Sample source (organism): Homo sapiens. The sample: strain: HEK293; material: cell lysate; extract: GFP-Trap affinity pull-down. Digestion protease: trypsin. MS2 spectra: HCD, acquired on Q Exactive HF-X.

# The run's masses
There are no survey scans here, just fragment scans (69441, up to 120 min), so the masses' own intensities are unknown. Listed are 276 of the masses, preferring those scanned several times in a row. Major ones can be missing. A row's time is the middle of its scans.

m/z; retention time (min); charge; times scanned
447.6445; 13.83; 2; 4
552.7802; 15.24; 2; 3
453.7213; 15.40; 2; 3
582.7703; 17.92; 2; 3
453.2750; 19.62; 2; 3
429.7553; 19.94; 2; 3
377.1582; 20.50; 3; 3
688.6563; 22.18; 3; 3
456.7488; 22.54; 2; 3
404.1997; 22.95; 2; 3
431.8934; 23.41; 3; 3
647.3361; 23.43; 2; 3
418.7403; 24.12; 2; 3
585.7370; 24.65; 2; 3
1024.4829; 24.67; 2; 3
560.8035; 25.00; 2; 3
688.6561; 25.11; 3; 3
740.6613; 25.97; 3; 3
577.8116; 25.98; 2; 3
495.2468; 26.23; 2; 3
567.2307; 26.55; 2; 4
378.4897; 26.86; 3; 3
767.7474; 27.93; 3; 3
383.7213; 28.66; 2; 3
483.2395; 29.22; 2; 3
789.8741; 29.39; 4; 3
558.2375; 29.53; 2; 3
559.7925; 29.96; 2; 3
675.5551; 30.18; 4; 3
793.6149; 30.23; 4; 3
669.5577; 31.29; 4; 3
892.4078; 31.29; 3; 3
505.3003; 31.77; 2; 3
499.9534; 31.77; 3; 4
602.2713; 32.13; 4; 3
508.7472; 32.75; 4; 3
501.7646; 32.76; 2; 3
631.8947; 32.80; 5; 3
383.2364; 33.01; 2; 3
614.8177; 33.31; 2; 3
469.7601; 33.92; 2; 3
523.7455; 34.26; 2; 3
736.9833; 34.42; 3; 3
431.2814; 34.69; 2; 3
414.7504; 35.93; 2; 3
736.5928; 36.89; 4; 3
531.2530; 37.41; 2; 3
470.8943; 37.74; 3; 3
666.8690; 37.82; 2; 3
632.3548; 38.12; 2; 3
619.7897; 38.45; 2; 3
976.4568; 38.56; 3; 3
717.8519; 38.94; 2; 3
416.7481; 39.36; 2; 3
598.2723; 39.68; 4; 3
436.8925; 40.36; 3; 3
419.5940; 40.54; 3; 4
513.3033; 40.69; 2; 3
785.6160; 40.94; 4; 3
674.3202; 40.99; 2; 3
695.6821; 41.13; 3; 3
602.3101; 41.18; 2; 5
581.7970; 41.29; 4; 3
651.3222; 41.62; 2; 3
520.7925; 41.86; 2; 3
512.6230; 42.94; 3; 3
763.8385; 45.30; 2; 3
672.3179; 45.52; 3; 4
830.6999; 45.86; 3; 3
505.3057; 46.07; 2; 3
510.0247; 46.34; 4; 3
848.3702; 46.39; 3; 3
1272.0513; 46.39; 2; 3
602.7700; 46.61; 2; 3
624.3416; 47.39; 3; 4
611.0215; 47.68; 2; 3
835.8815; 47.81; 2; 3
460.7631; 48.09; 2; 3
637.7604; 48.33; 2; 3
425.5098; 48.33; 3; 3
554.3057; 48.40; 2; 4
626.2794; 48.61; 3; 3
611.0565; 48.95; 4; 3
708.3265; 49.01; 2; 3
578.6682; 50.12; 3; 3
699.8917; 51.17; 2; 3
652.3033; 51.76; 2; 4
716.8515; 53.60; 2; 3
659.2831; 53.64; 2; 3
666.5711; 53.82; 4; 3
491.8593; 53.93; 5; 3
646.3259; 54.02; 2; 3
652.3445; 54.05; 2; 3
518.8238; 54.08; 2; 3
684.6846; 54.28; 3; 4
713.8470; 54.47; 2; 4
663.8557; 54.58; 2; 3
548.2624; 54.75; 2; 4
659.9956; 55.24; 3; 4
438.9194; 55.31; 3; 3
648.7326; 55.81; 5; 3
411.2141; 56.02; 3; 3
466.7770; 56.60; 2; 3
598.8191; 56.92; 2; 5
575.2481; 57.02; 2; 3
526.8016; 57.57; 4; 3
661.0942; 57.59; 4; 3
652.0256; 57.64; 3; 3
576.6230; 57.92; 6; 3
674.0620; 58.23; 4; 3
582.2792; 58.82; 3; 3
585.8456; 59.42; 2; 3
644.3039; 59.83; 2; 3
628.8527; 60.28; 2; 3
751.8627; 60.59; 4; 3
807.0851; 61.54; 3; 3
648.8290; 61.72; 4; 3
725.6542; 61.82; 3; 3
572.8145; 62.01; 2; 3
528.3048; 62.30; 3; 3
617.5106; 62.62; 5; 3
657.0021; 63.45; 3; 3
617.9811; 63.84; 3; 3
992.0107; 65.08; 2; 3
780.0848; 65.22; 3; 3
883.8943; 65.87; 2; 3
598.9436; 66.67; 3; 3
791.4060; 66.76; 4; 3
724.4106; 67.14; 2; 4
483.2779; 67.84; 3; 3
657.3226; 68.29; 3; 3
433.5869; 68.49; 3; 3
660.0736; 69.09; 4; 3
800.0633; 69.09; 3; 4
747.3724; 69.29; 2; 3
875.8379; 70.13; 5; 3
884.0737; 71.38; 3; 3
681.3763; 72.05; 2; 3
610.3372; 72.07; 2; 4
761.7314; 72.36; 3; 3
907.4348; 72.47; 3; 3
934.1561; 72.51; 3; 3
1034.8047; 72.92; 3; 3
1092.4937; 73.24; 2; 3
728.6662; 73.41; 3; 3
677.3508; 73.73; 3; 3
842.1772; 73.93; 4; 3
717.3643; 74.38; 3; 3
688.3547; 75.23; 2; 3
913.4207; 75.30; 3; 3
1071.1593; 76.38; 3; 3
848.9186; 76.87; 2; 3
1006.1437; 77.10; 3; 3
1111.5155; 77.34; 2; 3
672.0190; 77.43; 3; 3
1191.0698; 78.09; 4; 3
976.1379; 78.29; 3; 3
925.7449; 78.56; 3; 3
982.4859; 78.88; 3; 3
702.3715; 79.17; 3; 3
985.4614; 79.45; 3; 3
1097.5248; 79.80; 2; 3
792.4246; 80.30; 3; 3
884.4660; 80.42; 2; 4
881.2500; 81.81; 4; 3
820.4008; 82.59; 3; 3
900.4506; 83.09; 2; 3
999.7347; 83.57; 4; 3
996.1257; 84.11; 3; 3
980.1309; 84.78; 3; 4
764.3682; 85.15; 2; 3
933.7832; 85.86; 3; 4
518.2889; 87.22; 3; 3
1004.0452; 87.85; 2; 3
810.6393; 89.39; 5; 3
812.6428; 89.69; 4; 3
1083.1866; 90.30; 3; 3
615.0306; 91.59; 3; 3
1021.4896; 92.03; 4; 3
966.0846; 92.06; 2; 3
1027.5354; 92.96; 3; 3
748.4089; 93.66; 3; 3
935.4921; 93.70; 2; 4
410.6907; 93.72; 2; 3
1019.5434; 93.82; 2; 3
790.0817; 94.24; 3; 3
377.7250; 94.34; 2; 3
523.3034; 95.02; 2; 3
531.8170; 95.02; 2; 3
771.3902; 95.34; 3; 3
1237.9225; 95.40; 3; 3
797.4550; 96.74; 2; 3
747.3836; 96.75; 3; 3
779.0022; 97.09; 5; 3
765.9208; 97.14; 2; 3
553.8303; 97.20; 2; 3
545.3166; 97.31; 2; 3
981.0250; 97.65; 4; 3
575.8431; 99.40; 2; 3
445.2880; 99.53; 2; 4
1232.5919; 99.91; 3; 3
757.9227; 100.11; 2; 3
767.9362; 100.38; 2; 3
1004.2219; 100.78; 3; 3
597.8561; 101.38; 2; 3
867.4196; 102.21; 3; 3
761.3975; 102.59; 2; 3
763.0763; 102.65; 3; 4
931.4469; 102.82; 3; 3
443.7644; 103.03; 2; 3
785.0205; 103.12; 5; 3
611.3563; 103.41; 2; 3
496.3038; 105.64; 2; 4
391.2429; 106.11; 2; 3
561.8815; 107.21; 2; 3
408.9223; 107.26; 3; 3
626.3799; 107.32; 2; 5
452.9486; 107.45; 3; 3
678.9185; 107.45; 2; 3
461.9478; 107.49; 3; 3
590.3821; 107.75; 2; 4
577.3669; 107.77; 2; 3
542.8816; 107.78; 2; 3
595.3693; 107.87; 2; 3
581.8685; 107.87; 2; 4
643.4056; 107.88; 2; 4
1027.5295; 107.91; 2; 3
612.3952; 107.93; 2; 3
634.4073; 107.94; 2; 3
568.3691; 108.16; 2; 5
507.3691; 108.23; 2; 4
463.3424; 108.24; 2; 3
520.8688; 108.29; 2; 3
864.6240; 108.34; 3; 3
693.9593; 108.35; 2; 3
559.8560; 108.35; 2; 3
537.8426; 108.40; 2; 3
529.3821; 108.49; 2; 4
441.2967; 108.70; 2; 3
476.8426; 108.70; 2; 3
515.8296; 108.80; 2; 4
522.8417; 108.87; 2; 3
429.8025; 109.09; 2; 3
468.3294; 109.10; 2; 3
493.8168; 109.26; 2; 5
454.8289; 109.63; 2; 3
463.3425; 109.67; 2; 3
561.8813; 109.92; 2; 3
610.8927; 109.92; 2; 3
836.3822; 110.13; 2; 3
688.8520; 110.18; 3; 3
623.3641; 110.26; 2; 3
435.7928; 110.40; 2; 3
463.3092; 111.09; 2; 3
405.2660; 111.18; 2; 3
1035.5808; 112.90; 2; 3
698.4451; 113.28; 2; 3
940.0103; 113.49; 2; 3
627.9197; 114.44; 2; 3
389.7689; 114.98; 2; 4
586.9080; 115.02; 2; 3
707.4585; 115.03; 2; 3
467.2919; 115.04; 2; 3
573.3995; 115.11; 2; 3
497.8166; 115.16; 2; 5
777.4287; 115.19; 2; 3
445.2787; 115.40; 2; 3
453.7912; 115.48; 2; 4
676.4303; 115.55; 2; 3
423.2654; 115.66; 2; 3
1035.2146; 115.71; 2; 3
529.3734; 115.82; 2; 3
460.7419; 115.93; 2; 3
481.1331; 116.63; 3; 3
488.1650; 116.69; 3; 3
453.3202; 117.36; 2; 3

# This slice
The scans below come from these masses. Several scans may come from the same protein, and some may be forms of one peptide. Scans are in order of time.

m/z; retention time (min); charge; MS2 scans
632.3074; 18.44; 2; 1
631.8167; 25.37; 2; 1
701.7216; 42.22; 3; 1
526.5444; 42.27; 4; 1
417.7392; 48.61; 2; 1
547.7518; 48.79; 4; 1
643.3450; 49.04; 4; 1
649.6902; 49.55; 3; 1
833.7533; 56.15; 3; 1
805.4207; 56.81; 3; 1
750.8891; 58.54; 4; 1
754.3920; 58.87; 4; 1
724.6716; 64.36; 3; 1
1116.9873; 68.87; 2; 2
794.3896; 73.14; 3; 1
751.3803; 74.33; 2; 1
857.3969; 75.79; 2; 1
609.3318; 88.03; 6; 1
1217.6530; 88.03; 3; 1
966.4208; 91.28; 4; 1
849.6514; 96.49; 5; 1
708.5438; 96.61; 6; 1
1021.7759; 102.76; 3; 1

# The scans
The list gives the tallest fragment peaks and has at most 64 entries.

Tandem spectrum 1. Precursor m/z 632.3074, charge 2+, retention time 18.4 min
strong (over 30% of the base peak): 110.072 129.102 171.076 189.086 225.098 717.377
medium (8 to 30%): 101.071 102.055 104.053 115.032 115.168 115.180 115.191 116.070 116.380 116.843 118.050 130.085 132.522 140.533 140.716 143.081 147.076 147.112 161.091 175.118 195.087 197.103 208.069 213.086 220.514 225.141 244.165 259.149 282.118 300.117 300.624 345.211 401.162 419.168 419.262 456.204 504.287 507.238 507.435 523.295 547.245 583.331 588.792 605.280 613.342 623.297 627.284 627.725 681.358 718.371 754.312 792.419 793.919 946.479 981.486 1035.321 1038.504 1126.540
Peak labels: 101.071 Q immonium; 102.055 E immonium; 129.102 y1-H2O; 130.085 y1-NH3; 147.112 y1; 161.091 a2; 171.076 b2-H2O; 189.086 b2; 244.165 y2; 300.117 b3-H2O; 345.211 y3; 401.162 b4-H2O; 456.204 int. ETQP; 588.792 y11²⁺; 623.297 prec-H2O²⁺; 717.377 y7; 946.479 y9
Call: STETQPSSTTPK, 99%
From: Cilia- and flagella-associated protein 97 (CFAP97, Q9P2B7)

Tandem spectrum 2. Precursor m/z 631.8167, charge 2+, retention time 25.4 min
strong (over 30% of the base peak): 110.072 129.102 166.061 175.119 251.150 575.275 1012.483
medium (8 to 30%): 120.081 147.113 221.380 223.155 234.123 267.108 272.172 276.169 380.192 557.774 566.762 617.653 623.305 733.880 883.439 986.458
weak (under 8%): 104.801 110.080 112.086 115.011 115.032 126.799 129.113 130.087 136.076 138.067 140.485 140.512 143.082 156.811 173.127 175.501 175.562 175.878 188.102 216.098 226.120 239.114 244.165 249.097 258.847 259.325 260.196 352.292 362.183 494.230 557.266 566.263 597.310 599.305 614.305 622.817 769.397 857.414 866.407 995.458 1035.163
Peak labels: 110.072 H immonium; 112.086 R-NH3 immonium; 120.081 F immonium; 129.113 R immonium; 175.119 y1; 223.155 a2; 239.114 int. HE-CO; 249.097 int. HE-H2O; 251.150 b2; 267.108 int. HE; 276.169 int. FK; 362.183 b3-H2O; 380.192 b3; 494.230 b4; 566.762 y9-NH3²⁺; 575.275 y9²⁺; 622.817 prec-H2O²⁺; 623.305 prec-NH3²⁺; 769.397 y6; 866.407 y7-NH3; 883.439 y7; 995.458 y8-NH3; 1012.483 y8
Call: IHENGFFKDR, 99%
From: tRNA N(3)-cytidine methyltransferase METTL2B (METTL2B, Q6P1Q9) (or a close relative)

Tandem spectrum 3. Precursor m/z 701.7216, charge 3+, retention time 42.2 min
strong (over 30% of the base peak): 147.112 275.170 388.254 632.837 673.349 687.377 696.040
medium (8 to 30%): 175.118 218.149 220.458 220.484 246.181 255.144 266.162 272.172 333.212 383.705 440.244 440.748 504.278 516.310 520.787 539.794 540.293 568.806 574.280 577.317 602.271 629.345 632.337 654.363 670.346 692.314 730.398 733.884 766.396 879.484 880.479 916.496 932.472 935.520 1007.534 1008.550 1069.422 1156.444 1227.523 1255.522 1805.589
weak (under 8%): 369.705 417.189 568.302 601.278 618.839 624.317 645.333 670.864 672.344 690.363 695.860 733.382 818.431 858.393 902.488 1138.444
Peak labels: 175.118 y1; 255.144 y2-NH3; 272.172 y2; 520.787 b10²⁺; 687.377 y13²⁺; 696.040 prec-NH3³⁺; 730.398 b7; 733.382 b14²⁺; 733.884 b14²⁺ 13C; 818.431 b16²⁺; 916.496 b18²⁺; 935.520 y9
Call: RVQGAAFPGRQPAELGPVPR, 90%
From: PIDD1 alternative open reading frame protein (PIDD1, C0HMD6)

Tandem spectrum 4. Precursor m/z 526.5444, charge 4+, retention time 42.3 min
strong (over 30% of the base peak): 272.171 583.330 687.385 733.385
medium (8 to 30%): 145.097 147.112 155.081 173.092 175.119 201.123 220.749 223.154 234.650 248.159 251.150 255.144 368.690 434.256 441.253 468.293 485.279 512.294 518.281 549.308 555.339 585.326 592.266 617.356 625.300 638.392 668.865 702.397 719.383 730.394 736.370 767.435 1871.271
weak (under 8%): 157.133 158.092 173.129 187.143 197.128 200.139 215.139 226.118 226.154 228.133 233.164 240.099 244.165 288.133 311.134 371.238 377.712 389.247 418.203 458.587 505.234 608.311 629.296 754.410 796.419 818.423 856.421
Same neutral mass as scan 3, in a different charge state and at about the same time. The peaks in common include that scan's b7, b14²⁺, y1, y2 and y13²⁺.
Peak labels: 155.081 int. PG; 158.092 y1-NH3; 175.119 y1; 197.128 int. PV; 200.139 int. VQ-CO; 226.118 int. QP; 228.133 int. VQ; 234.650 y4²⁺; 255.144 y2-NH3; 272.171 y2; 371.238 y3; 441.253 b4; 458.587 y13³⁺; 468.293 y4; 512.294 b5; 555.339 a6; 583.330 b6; 638.392 y6; 668.865 b13²⁺; 687.385 y13²⁺; 730.394 b7; 733.385 b14²⁺; 767.435 y7
Call: RVQGAAFPGRQPAELGPVPR, 99%
From: PIDD1 alternative open reading frame protein (PIDD1, C0HMD6)

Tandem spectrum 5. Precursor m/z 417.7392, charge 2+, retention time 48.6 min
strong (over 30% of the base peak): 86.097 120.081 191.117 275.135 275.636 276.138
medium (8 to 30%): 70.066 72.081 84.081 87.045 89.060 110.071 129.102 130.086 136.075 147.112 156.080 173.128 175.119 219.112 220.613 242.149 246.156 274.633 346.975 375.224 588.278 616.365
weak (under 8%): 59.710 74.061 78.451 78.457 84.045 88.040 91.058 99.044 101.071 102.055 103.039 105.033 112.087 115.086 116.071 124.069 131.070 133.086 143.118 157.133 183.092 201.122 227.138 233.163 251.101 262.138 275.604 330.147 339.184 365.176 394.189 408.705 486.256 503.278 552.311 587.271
Peak labels: 84.045 Q-NH3 immonium; 84.081 K-NH3 immonium; 86.097 L/I immonium; 88.040 D immonium; 101.071 Q immonium; 120.081 F immonium; 129.102 y1-H2O; 130.086 y1-NH3; 147.112 y1; 191.117 a2; 219.112 b2; 262.138 y2; 375.224 y3; 486.256 y4-NH3; 503.278 y4; 616.365 y5
Call: AFLQLDK, 99%
From: Cilia- and flagella-associated protein 97 (CFAP97, Q9P2B7)

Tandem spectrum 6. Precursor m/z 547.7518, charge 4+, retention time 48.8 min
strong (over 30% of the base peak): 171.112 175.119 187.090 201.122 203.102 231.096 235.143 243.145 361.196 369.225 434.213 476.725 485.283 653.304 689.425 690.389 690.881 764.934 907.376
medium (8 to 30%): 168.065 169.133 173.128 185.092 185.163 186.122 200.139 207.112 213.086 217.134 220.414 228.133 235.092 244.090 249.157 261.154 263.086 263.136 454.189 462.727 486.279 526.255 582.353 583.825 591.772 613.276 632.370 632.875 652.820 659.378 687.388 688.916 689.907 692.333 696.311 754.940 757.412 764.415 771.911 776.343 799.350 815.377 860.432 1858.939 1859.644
Peak labels: 175.119 y1; 203.102 a2; 213.086 b2-H2O; 231.096 b2; 361.196 y2; 454.189 y6²⁺; 591.772 b10²⁺; 613.276 y4; 653.304 y15³⁺; 696.311 y16³⁺; 776.343 y5; 907.376 y6
Call: TESEAREIEHVMYHDWR, 99%
From: Small ribosomal subunit protein mS34 (MRPS34, P82930)

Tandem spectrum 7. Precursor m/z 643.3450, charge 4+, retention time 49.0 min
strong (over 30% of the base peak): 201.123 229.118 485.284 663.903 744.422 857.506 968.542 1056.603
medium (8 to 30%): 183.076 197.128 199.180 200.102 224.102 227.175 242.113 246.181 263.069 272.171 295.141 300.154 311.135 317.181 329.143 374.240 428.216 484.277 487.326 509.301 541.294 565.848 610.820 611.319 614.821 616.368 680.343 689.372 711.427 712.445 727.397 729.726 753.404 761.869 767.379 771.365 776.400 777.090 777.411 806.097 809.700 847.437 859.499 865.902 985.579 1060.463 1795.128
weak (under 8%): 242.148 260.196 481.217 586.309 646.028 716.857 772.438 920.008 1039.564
Peak labels: 200.102 int. AAG; 224.102 b3-H2O; 242.113 b3; 295.141 b4-H2O; 509.301 y9²⁺; 565.848 y10²⁺; 646.028 y19³⁺; 663.903 y12²⁺; 729.726 y22³⁺; 753.404 y23³⁺; 771.365 b10-H2O; 777.090 y24³⁺; 806.097 y25³⁺; 920.008 y18²⁺; 968.542 y19²⁺
Call: GPSAAGGHPGPAASEPVLPPLPGPQRR, 90%
From: PIDD1 alternative open reading frame protein (PIDD1, C0HMD6)
Another precursor seems to contribute: VEAQLQELQVK, charge 2, m/z 642.86; its peaks: 229.118 b2; 246.181 y2; 300.154 b3; 374.240 y3; 428.216 b4; 487.326 y4; 541.294 b5; 616.368 y5; 744.422 y6; 857.506 y7; 1056.603 y9

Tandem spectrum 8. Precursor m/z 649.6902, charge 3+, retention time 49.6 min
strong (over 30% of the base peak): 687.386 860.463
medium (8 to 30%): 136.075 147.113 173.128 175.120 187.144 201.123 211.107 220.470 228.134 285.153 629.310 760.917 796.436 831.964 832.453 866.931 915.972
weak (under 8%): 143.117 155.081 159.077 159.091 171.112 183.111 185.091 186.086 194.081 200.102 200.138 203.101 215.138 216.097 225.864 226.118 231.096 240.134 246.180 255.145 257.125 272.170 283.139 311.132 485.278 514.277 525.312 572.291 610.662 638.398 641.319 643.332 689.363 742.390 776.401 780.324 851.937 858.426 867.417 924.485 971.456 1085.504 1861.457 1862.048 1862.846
Compared with scan 3, the neutral mass is about 156.09 Da lighter. Shared peaks include scan 3's y1, y2 and y13²⁺.
Peak labels: 143.117 int. LG-CO; 155.081 int. PG; 171.112 int. LG; 175.120 y1; 186.086 int. QG; 200.102 int. GAA; 200.138 a2; 211.107 b2-NH3; 226.118 int. QP; 228.134 b2; 255.145 y2-NH3; 257.125 int. QGA; 272.170 y2; 285.153 b3; 525.312 y5; 638.398 y6; 687.386 y13²⁺; 760.917 y14²⁺; 796.436 y15²⁺; 831.964 y16²⁺; 860.463 y17²⁺; 915.972 y18-NH3²⁺; 924.485 y18²⁺
Call: VQGAAFPGRQPAELGPVPR, 99%
From: PIDD1 alternative open reading frame protein (PIDD1, C0HMD6)

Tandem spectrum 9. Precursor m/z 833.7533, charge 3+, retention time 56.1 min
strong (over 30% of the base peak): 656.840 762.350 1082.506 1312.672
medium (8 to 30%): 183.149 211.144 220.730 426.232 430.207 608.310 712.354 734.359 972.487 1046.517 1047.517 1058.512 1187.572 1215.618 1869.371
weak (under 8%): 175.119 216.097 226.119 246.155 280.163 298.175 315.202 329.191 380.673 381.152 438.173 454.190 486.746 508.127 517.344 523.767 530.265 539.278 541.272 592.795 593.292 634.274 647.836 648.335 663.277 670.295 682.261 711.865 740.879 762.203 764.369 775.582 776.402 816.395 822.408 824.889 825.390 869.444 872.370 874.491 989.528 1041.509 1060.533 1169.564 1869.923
Peak labels: 183.149 int. PL-CO; 211.144 int. PL; 216.097 a3; 226.119 int. PQ; 280.163 int. PLS-H2O; 298.175 int. PLS; 381.152 b4; 426.232 int. PLSQ; 430.207 b9²⁺; 438.173 b5; 486.746 b10²⁺; 517.344 y4; 530.265 b11²⁺; 608.310 y10²⁺; 647.836 y11-H2O²⁺; 648.335 y11-NH3²⁺; 656.840 y11²⁺; 663.277 b7; 711.865 y12-H2O²⁺; 712.354 y12-NH3²⁺; 734.359 a8; 762.350 b8; 869.444 y15²⁺; 874.491 y7; 972.487 b10; 989.528 y8; 1041.509 b11-H2O; 1169.564 b12-H2O; 1187.572 b12; 1215.618 y10; 1312.672 y11
Call: GGEHGPQVPLSQPPEDELDRLTK, 99%
From: Thyroid receptor-interacting protein 6 (TRIP6, Q15654)

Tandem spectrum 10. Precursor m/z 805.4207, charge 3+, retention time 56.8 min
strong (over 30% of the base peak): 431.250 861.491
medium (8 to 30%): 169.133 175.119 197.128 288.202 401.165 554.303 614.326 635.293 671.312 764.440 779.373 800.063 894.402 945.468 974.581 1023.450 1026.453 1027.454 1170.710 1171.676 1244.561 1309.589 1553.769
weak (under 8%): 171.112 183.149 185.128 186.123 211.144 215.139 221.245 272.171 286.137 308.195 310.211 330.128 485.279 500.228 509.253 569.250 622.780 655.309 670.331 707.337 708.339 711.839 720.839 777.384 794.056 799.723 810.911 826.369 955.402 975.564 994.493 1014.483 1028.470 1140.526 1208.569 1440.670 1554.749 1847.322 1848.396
Peak labels: 169.133 int. PV-CO; 175.119 y1; 183.149 int. LP-CO; 197.128 int. PV; 211.144 int. LP; 308.195 int. LPP; 310.211 int. PVL; 431.250 y8²⁺; 554.303 y5; 622.780 b15²⁺; 635.293 b8; 671.312 b16²⁺; 711.839 b17-H2O²⁺; 720.839 b17²⁺; 764.440 y7; 777.384 b18²⁺; 861.491 y8; 974.581 y9; 1028.470 b13; 1170.710 y11; 1244.561 b15; 1440.670 b17; 1553.769 b18
Call: GPSAAGGHPGPAASEPVLPPLPGPQR, 90%
From: PIDD1 alternative open reading frame protein (PIDD1, C0HMD6)

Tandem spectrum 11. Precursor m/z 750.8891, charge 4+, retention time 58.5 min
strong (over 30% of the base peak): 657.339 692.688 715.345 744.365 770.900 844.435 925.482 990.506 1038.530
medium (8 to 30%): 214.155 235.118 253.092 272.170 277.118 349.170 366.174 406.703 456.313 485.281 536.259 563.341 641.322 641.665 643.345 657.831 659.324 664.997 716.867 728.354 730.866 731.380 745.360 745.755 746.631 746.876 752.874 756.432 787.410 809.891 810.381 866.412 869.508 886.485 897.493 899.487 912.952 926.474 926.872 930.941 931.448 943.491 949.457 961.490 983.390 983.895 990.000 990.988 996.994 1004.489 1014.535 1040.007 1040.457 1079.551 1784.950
Peak labels: 235.118 int. PH; 349.170 b8-H2O²⁺; 406.703 b9²⁺; 536.259 int. PGPHF; 641.322 y17³⁺; 657.339 b14²⁺; 692.688 y19³⁺; 715.345 b8; 730.866 b15²⁺; 746.631 prec-NH3⁴⁺; 746.876 prec-NH3⁴⁺ 13C; 770.900 y14²⁺; 844.435 y15²⁺; 912.952 y16²⁺; 925.482 b10; 961.490 y17²⁺; 990.000 y18²⁺; 990.506 y18²⁺ 13C; 1038.530 y19²⁺; 1079.551 b12
Call: RGASQASGPLPGPHFPLPGRGEVWGPGYR, 90%
From: Thyroid receptor-interacting protein 6 (TRIP6, Q15654)

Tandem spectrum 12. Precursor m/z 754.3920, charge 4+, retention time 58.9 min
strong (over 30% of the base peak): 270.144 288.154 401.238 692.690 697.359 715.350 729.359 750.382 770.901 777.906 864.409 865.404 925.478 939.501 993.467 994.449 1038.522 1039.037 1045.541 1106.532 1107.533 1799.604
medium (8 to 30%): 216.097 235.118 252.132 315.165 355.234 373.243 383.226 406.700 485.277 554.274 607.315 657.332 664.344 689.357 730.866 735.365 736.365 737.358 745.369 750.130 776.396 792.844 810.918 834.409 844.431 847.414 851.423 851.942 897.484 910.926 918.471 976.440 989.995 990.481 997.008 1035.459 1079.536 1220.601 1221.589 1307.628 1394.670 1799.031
Peak labels: no ion series assigned
Call: none found

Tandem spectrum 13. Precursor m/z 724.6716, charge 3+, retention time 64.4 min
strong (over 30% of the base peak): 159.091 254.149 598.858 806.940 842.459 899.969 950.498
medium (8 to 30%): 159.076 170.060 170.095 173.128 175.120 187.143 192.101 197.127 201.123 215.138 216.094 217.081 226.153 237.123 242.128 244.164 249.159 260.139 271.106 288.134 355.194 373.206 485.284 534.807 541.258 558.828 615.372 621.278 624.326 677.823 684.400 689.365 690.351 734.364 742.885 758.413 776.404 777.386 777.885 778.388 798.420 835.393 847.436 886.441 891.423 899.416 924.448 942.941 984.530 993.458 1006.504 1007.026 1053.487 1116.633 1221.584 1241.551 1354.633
Peak labels: 159.091 W immonium; 260.139 a2; 288.134 b2; 621.278 y12²⁺; 677.823 y13²⁺; 690.351 y7; 734.364 y14²⁺; 777.386 y8; 777.885 y15²⁺; 778.388 y15²⁺ 13C; 835.393 y16²⁺; 899.416 y17²⁺; 924.448 y9; 942.941 y18²⁺; 993.458 y19²⁺; 1053.487 y10; 1241.551 y12; 1354.633 y13
Call: WTSQDSLLGMEFSGRDASGK, 99%
From: Fatty acid synthase (FASN, P49327)

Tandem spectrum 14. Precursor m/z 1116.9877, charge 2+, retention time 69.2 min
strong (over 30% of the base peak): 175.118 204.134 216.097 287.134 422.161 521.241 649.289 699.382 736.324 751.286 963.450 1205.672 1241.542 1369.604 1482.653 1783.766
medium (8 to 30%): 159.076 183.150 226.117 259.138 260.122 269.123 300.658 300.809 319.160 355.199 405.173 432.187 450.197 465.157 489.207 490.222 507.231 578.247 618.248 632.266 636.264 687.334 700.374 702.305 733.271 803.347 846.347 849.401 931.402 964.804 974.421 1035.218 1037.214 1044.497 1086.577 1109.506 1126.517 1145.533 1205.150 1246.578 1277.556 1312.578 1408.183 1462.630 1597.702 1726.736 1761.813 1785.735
Peak labels: 159.076 b2; 204.134 y2; 216.097 b3; 259.138 a4; 269.123 b4-H2O; 287.134 b4; 319.160 y3; 432.187 b5-H2O; 450.197 b5; 465.157 int. YGED; 489.207 b6-H2O; 521.241 y5; 618.248 b7-H2O; 632.266 y6-NH3; 636.264 b7; 649.289 y6; 733.271 b8-H2O; 736.324 y7; 751.286 b8; 846.347 b9-H2O; 849.401 y8; 963.450 y9; 974.421 b11-H2O; 1126.517 y10; 1241.542 y11; 1312.578 y12; 1369.604 y13; 1597.702 y15; 1726.736 y16; 1783.766 y17
Call: TGGAYGEDLGADYNLSQVCDGK, 99%
From: Fatty acid synthase (FASN, P49327)

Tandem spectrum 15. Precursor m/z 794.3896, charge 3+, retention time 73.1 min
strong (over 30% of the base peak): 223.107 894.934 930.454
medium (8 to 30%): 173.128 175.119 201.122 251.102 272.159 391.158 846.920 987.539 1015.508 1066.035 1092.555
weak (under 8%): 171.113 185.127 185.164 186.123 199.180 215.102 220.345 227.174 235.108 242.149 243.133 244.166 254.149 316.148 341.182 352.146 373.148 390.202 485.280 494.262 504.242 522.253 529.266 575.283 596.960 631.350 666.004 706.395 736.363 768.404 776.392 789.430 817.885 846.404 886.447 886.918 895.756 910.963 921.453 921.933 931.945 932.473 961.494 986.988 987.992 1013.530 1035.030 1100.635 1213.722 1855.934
Peak labels: 171.113 int. GL; 175.119 y1; 185.127 int. LA; 223.107 a2; 242.149 int. GLA; 251.102 b2; 254.149 int. TGL-H2O; 272.159 int. TGL; 352.146 b3; 391.158 b4-H2O; 494.262 a5; 504.242 b5-H2O; 522.253 b5; 575.283 b6-H2O; 706.395 y5; 736.363 y11²⁺; 817.885 y12²⁺; 846.404 y13²⁺; 894.934 y14²⁺; 921.453 y15-H2O²⁺; 921.933 y15-NH3²⁺; 930.454 y15²⁺; 932.473 y7; 986.988 y16²⁺; 1015.508 y17²⁺; 1066.035 y18²⁺
Call: SYTGLAPGYTYQFPEFRVER, 90%
From: RNA-binding protein Musashi homolog 1 (MSI1, O43347)

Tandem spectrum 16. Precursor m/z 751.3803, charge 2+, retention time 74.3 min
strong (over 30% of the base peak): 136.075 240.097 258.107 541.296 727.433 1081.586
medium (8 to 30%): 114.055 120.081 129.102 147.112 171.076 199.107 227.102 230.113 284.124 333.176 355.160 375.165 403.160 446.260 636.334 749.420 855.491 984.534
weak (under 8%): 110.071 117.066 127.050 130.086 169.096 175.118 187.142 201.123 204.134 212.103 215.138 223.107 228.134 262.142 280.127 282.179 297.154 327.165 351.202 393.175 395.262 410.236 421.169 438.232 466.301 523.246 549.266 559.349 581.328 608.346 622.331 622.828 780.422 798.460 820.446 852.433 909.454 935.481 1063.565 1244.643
Peak labels: 114.055 b1; 129.102 y1-H2O; 130.086 y1-NH3; 136.075 Y immonium; 147.112 y1; 169.096 int. AP; 171.076 b2; 199.107 int. PE-CO; 227.102 int. PE; 230.113 a3; 240.097 b3-H2O; 258.107 b3; 262.142 y2; 282.179 int. PAI; 284.124 int. PEG; 297.154 int. GAPA; 333.176 y3; 355.160 int. PEGA; 393.175 a4; 395.262 int. PAIL; 403.160 b4-H2O; 421.169 b4; 446.260 y4; 466.301 int. PAILA; 523.246 int. PEGAPA; 541.296 y11²⁺; 581.328 int. PAILAD; 622.828 y12²⁺; 727.433 y7; 855.491 y9; 984.534 y10; 1081.586 y11; 1244.643 y12
Call: [Acetyl]-AGSYPEGAPAILADK, 99%
From: tRNA N(3)-cytidine methyltransferase METTL2B (METTL2B, Q6P1Q9)

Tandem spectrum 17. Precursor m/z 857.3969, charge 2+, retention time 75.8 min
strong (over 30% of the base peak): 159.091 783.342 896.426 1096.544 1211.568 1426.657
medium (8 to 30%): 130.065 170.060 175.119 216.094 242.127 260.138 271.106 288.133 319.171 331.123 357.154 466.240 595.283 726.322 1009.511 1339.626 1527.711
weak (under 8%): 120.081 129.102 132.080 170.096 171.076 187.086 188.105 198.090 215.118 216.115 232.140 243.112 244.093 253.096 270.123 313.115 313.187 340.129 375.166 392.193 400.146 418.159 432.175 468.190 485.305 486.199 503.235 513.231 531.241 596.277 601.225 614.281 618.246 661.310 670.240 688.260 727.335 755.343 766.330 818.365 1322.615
Compared with scan 13, the neutral mass is about 458.21 Da lighter. Recurring here: scan 13's b2. Moved by the same mass: scan 13's y7 to 232.140 (y2 here), y8 to 319.171 (y3 here), y9 to 466.240 (y4 here), y10 to 595.283 (y5 here), y12 to 783.342 (y7 here).
Peak labels: 120.081 F immonium; 159.091 W immonium; 175.119 y1; 232.140 y2; 244.093 int. QD; 260.138 a2; 270.123 b2-H2O; 288.133 b2; 313.115 int. SQD-H2O; 319.171 y3; 331.123 int. SQD; 357.154 b3-H2O; 375.166 b3; 418.159 int. SQDS; 466.240 y4; 486.199 b4-NH3; 595.283 y5; 601.225 b5-NH3; 618.246 b5; 661.310 y12-H2O²⁺; 688.260 b6-NH3; 726.322 y6; 783.342 y7; 818.365 b7; 896.426 y8; 1009.511 y9; 1096.544 y10; 1211.568 y11; 1339.626 y12; 1426.657 y13; 1527.711 y14
Call: WTSQDSLLGMEFSGR, 99%
From: Fatty acid synthase (FASN, P49327)

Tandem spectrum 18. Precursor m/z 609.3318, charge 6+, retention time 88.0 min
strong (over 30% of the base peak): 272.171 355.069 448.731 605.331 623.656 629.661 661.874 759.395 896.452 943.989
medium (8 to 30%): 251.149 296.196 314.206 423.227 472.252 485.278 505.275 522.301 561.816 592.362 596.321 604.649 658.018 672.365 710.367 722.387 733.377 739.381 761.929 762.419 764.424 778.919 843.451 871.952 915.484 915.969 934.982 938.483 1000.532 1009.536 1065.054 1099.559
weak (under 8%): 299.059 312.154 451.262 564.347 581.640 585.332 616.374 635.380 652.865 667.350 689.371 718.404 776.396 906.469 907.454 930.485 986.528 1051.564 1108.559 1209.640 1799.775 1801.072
Peak labels: 251.149 int. IH; 272.171 y2; 296.196 int. SII-H2O; 314.206 int. SII; 423.227 b4; 448.731 y8²⁺; 451.262 int. SIIH; 472.252 y4; 505.275 y9²⁺; 522.301 b5; 561.816 y10²⁺; 581.640 b16³⁺; 585.332 y5; 596.321 y11-H2O²⁺; 605.331 y11²⁺; 629.661 b18³⁺; 635.380 b6; 652.865 y12-H2O²⁺; 661.874 y12²⁺; 667.350 b19³⁺; 672.365 y6; 710.367 b20³⁺; 718.404 y13²⁺; 722.387 b13²⁺; 739.381 b21³⁺; 759.395 y7; 761.929 y14²⁺; 764.424 b7; 778.919 b14²⁺; 843.451 b15²⁺; 871.952 b16²⁺; 896.452 y8; 906.469 b17-H2O²⁺; 915.484 b17²⁺; 934.982 b18-H2O²⁺; 943.989 b18²⁺; 1000.532 b19²⁺; 1009.536 y9; 1065.054 b20²⁺; 1099.559 b21-H2O²⁺; 1108.559 b21²⁺; 1209.640 y11
Call: VSVHVIEGDHRTLLEGSGLESIISIIHSSLAEPR, 99%
From: Fatty acid synthase (FASN, P49327)

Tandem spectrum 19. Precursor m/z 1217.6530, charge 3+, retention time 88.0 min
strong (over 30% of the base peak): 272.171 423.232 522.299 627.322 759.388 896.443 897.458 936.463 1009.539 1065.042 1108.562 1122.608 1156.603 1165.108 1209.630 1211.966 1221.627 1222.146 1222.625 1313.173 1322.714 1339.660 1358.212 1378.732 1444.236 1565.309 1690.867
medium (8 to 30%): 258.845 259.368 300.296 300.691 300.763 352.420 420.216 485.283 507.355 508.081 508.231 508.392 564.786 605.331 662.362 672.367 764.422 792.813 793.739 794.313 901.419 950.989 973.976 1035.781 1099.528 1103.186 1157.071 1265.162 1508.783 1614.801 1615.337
The same neutral mass as scan 18, at another charge and at about the same time. The peaks in common include that scan's b21²⁺, y2, y6, y7, y8, y9, y11 and y11²⁺.
Peak labels: 272.171 y2; 423.232 b4; 522.299 b5; 605.331 y11²⁺; 672.367 y6; 759.388 y7; 764.422 b7; 896.443 y8; 936.463 b9; 1009.539 y9; 1065.042 b20²⁺; 1108.562 b21²⁺; 1122.608 y10; 1156.603 b22-NH3²⁺; 1165.108 b22²⁺; 1209.630 y11; 1211.966 prec-NH3³⁺; 1221.627 b23²⁺; 1265.162 b24²⁺; 1313.173 b25-NH3²⁺; 1322.714 y12; 1358.212 y25²⁺; 1444.236 y27²⁺; 1508.783 y28²⁺; 1565.309 y29²⁺
Call: VSVHVIEGDHRTLLEGSGLESIISIIHSSLAEPR, 90%
From: Fatty acid synthase (FASN, P49327)

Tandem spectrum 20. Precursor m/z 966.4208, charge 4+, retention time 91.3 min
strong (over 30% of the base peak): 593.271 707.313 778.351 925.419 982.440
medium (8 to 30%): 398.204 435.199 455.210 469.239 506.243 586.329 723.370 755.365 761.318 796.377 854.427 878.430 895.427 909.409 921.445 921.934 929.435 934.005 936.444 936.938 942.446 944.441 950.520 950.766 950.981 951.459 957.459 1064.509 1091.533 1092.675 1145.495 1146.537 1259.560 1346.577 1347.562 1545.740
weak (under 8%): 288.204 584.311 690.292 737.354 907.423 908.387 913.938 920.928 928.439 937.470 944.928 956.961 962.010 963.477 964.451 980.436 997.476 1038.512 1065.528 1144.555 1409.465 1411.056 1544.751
Peak labels: 435.199 y3; 455.210 int. PELD; 506.243 y4; 593.271 y5; 690.292 y6-NH3; 707.313 y6; 761.318 y7-NH3; 778.351 y7; 908.387 y8-NH3; 925.419 y8; 982.440 y9; 1145.495 y10; 1346.577 y12
Call: EACPELDYFVVFSSVSCGRGNAGQSNYGFANSAMER, 90%
From: Fatty acid synthase (FASN, P49327)

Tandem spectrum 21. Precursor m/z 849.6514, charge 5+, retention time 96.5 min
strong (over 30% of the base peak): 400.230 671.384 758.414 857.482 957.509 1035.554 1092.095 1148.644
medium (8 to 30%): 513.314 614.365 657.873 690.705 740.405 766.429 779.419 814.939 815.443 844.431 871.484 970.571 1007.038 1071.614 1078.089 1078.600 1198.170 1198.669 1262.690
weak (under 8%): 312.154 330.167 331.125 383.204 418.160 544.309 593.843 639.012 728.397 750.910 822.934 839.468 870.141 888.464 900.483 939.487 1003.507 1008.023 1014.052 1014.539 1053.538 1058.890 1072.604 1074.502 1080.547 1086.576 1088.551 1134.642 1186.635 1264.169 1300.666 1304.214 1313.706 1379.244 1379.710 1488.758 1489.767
Peak labels: 312.154 int. VET-H2O; 330.167 int. VET; 331.125 int. TND; 383.204 y3-NH3; 400.230 y3; 513.314 y4; 544.309 b10²⁺; 593.843 b11²⁺; 614.365 y5; 657.873 b12²⁺; 671.384 y6; 690.705 b20³⁺; 728.397 b21³⁺; 740.405 y7-H2O; 750.910 b13²⁺; 758.414 y7; 779.419 b14²⁺; 814.939 b15²⁺; 815.443 b15²⁺ 13C; 839.468 y8-H2O; 857.482 y8; 871.484 b16²⁺; 957.509 b18²⁺; 970.571 y9; 1007.038 b19²⁺; 1035.554 b20²⁺; 1071.614 y10; 1092.095 b21²⁺; 1148.644 b22²⁺; 1186.635 y11; 1198.170 b23²⁺; 1198.669 b23²⁺ 13C; 1262.690 b24²⁺; 1304.214 b25-H2O²⁺; 1488.758 y14; 1489.767 y14 13C
Call: RRHEGLPGLAVQWGAIGDVGILVETMSTNDTIVSGTLPQR, 99%
From: Fatty acid synthase (FASN, P49327)

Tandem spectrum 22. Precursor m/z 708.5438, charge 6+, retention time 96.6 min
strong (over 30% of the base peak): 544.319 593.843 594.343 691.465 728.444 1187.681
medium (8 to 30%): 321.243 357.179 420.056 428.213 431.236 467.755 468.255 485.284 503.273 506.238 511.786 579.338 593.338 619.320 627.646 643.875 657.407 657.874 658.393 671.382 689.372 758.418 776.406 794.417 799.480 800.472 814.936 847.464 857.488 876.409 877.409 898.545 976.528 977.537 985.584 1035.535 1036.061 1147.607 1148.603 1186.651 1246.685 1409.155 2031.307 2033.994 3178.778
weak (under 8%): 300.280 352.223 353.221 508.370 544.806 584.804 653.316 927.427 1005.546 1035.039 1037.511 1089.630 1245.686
Peak labels: 544.319 b10²⁺; 593.843 b11²⁺; 594.343 b11²⁺ 13C; 657.874 b12²⁺; 671.382 y6; 758.418 y7; 814.936 b15²⁺; 857.488 y8; 1035.535 b20²⁺; 1186.651 y11
Call: RRHEGLPGLAVQWGAIGDVGILVETMSTNDTIVSGTLPQR as its M+2 isotope, 55% or anything else, 45%
From: Fatty acid synthase (FASN, P49327), if the peptide is right

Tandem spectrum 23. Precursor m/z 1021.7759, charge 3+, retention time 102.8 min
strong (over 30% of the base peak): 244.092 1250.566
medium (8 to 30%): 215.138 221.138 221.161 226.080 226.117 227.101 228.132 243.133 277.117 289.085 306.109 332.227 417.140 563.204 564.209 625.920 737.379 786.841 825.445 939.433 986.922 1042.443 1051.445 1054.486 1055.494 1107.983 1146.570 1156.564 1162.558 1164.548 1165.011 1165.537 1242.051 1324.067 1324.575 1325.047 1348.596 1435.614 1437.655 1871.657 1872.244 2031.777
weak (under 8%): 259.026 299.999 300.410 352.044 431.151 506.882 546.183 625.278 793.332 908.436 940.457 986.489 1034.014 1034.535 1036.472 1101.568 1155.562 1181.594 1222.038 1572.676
Peak labels: 289.085 b2; 332.227 y3; 417.140 b3; 564.209 b4; 737.379 y6; 786.841 y13²⁺; 939.433 y8; 986.922 y17²⁺; 1042.443 y18-H2O²⁺; 1051.445 y18²⁺; 1107.983 y19²⁺; 1164.548 y20²⁺; 1222.038 y21²⁺; 1242.051 y22-NH3²⁺; 1250.566 y22²⁺; 1324.067 y23²⁺; 1324.575 y23²⁺ 13C; 1348.596 y11; 1435.614 y12; 1572.676 y13
Call: [Acetyl]-MDQFGDILEGEVDHSFFDSDFEEGKK, 99%
From: Cilia- and flagella-associated protein 97 (CFAP97, Q9P2B7)

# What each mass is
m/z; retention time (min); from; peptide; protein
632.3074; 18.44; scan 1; STETQPSSTTPK; CFAP97
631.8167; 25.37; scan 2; IHENGFFKDR; METTL2B (or a close relative)
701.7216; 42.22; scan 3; RVQGAAFPGRQPAELGPVPR; PIDD1
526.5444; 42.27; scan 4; RVQGAAFPGRQPAELGPVPR; PIDD1
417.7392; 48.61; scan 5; AFLQLDK; CFAP97
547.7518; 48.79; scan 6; TESEAREIEHVMYHDWR; MRPS34
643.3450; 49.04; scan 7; GPSAAGGHPGPAASEPVLPPLPGPQRR; PIDD1
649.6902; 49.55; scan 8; VQGAAFPGRQPAELGPVPR; PIDD1
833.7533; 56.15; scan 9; GGEHGPQVPLSQPPEDELDRLTK; TRIP6
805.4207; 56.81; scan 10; GPSAAGGHPGPAASEPVLPPLPGPQR; PIDD1
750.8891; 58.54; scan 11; RGASQASGPLPGPHFPLPGRGEVWGPGYR; TRIP6
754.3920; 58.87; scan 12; unlabelled; -
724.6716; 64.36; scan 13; WTSQDSLLGMEFSGRDASGK; FASN
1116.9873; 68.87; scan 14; TGGAYGEDLGADYNLSQVCDGK; FASN
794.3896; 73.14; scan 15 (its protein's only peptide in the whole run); SYTGLAPGYTYQFPEFRVER; MSI1 (rests on one peptide)
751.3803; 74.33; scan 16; [Acetyl]-AGSYPEGAPAILADK; METTL2B
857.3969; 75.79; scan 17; WTSQDSLLGMEFSGR; FASN
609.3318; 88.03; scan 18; VSVHVIEGDHRTLLEGSGLESIISIIHSSLAEPR; FASN
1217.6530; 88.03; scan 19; VSVHVIEGDHRTLLEGSGLESIISIIHSSLAEPR; FASN
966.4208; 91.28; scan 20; EACPELDYFVVFSSVSCGRGNAGQSNYGFANSAMER; FASN
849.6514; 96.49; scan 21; RRHEGLPGLAVQWGAIGDVGILVETMSTNDTIVSGTLPQR; FASN
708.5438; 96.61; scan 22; RRHEGLPGLAVQWGAIGDVGILVETMSTNDTIVSGTLPQR as its M+2 isotope (uncertain); FASN, if the peptide is right
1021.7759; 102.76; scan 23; [Acetyl]-MDQFGDILEGEVDHSFFDSDFEEGKK; CFAP97

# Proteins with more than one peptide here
- Scans 1, 5 and 23: 3 peptides of Cilia- and flagella-associated protein 97 (CFAP97, Q9P2B7). These scans cover residues 1-26, 229-240 and 352-358 of its 532 residues.
- Scans 2 and 16: 2 peptides of tRNA N(3)-cytidine methyltransferase METTL2B (METTL2B, Q6P1Q9). These scans cover residues 2-16 and 84-93 of its 378 residues. 1 of the peptides could also come from a close relative.
- Scans 3, 4, 7, 8 and 10: 4 peptides of PIDD1 alternative open reading frame protein (PIDD1, C0HMD6). These scans cover residues 36-55 and 84-110 of its 171 residues.
- Scans 9 and 11: 2 peptides of Thyroid receptor-interacting protein 6 (TRIP6, Q15654). These scans cover residues 186-214 and 239-261 of its 476 residues.
- Scans 13, 14, 17, 18, 19, 20 and 21: 6 peptides of Fatty acid synthase (FASN, P49327). These scans cover residues 1592-1611, 2008-2043, 2048-2087 and 2450-2505 of its 2511 residues. Scan 22 may belong here too.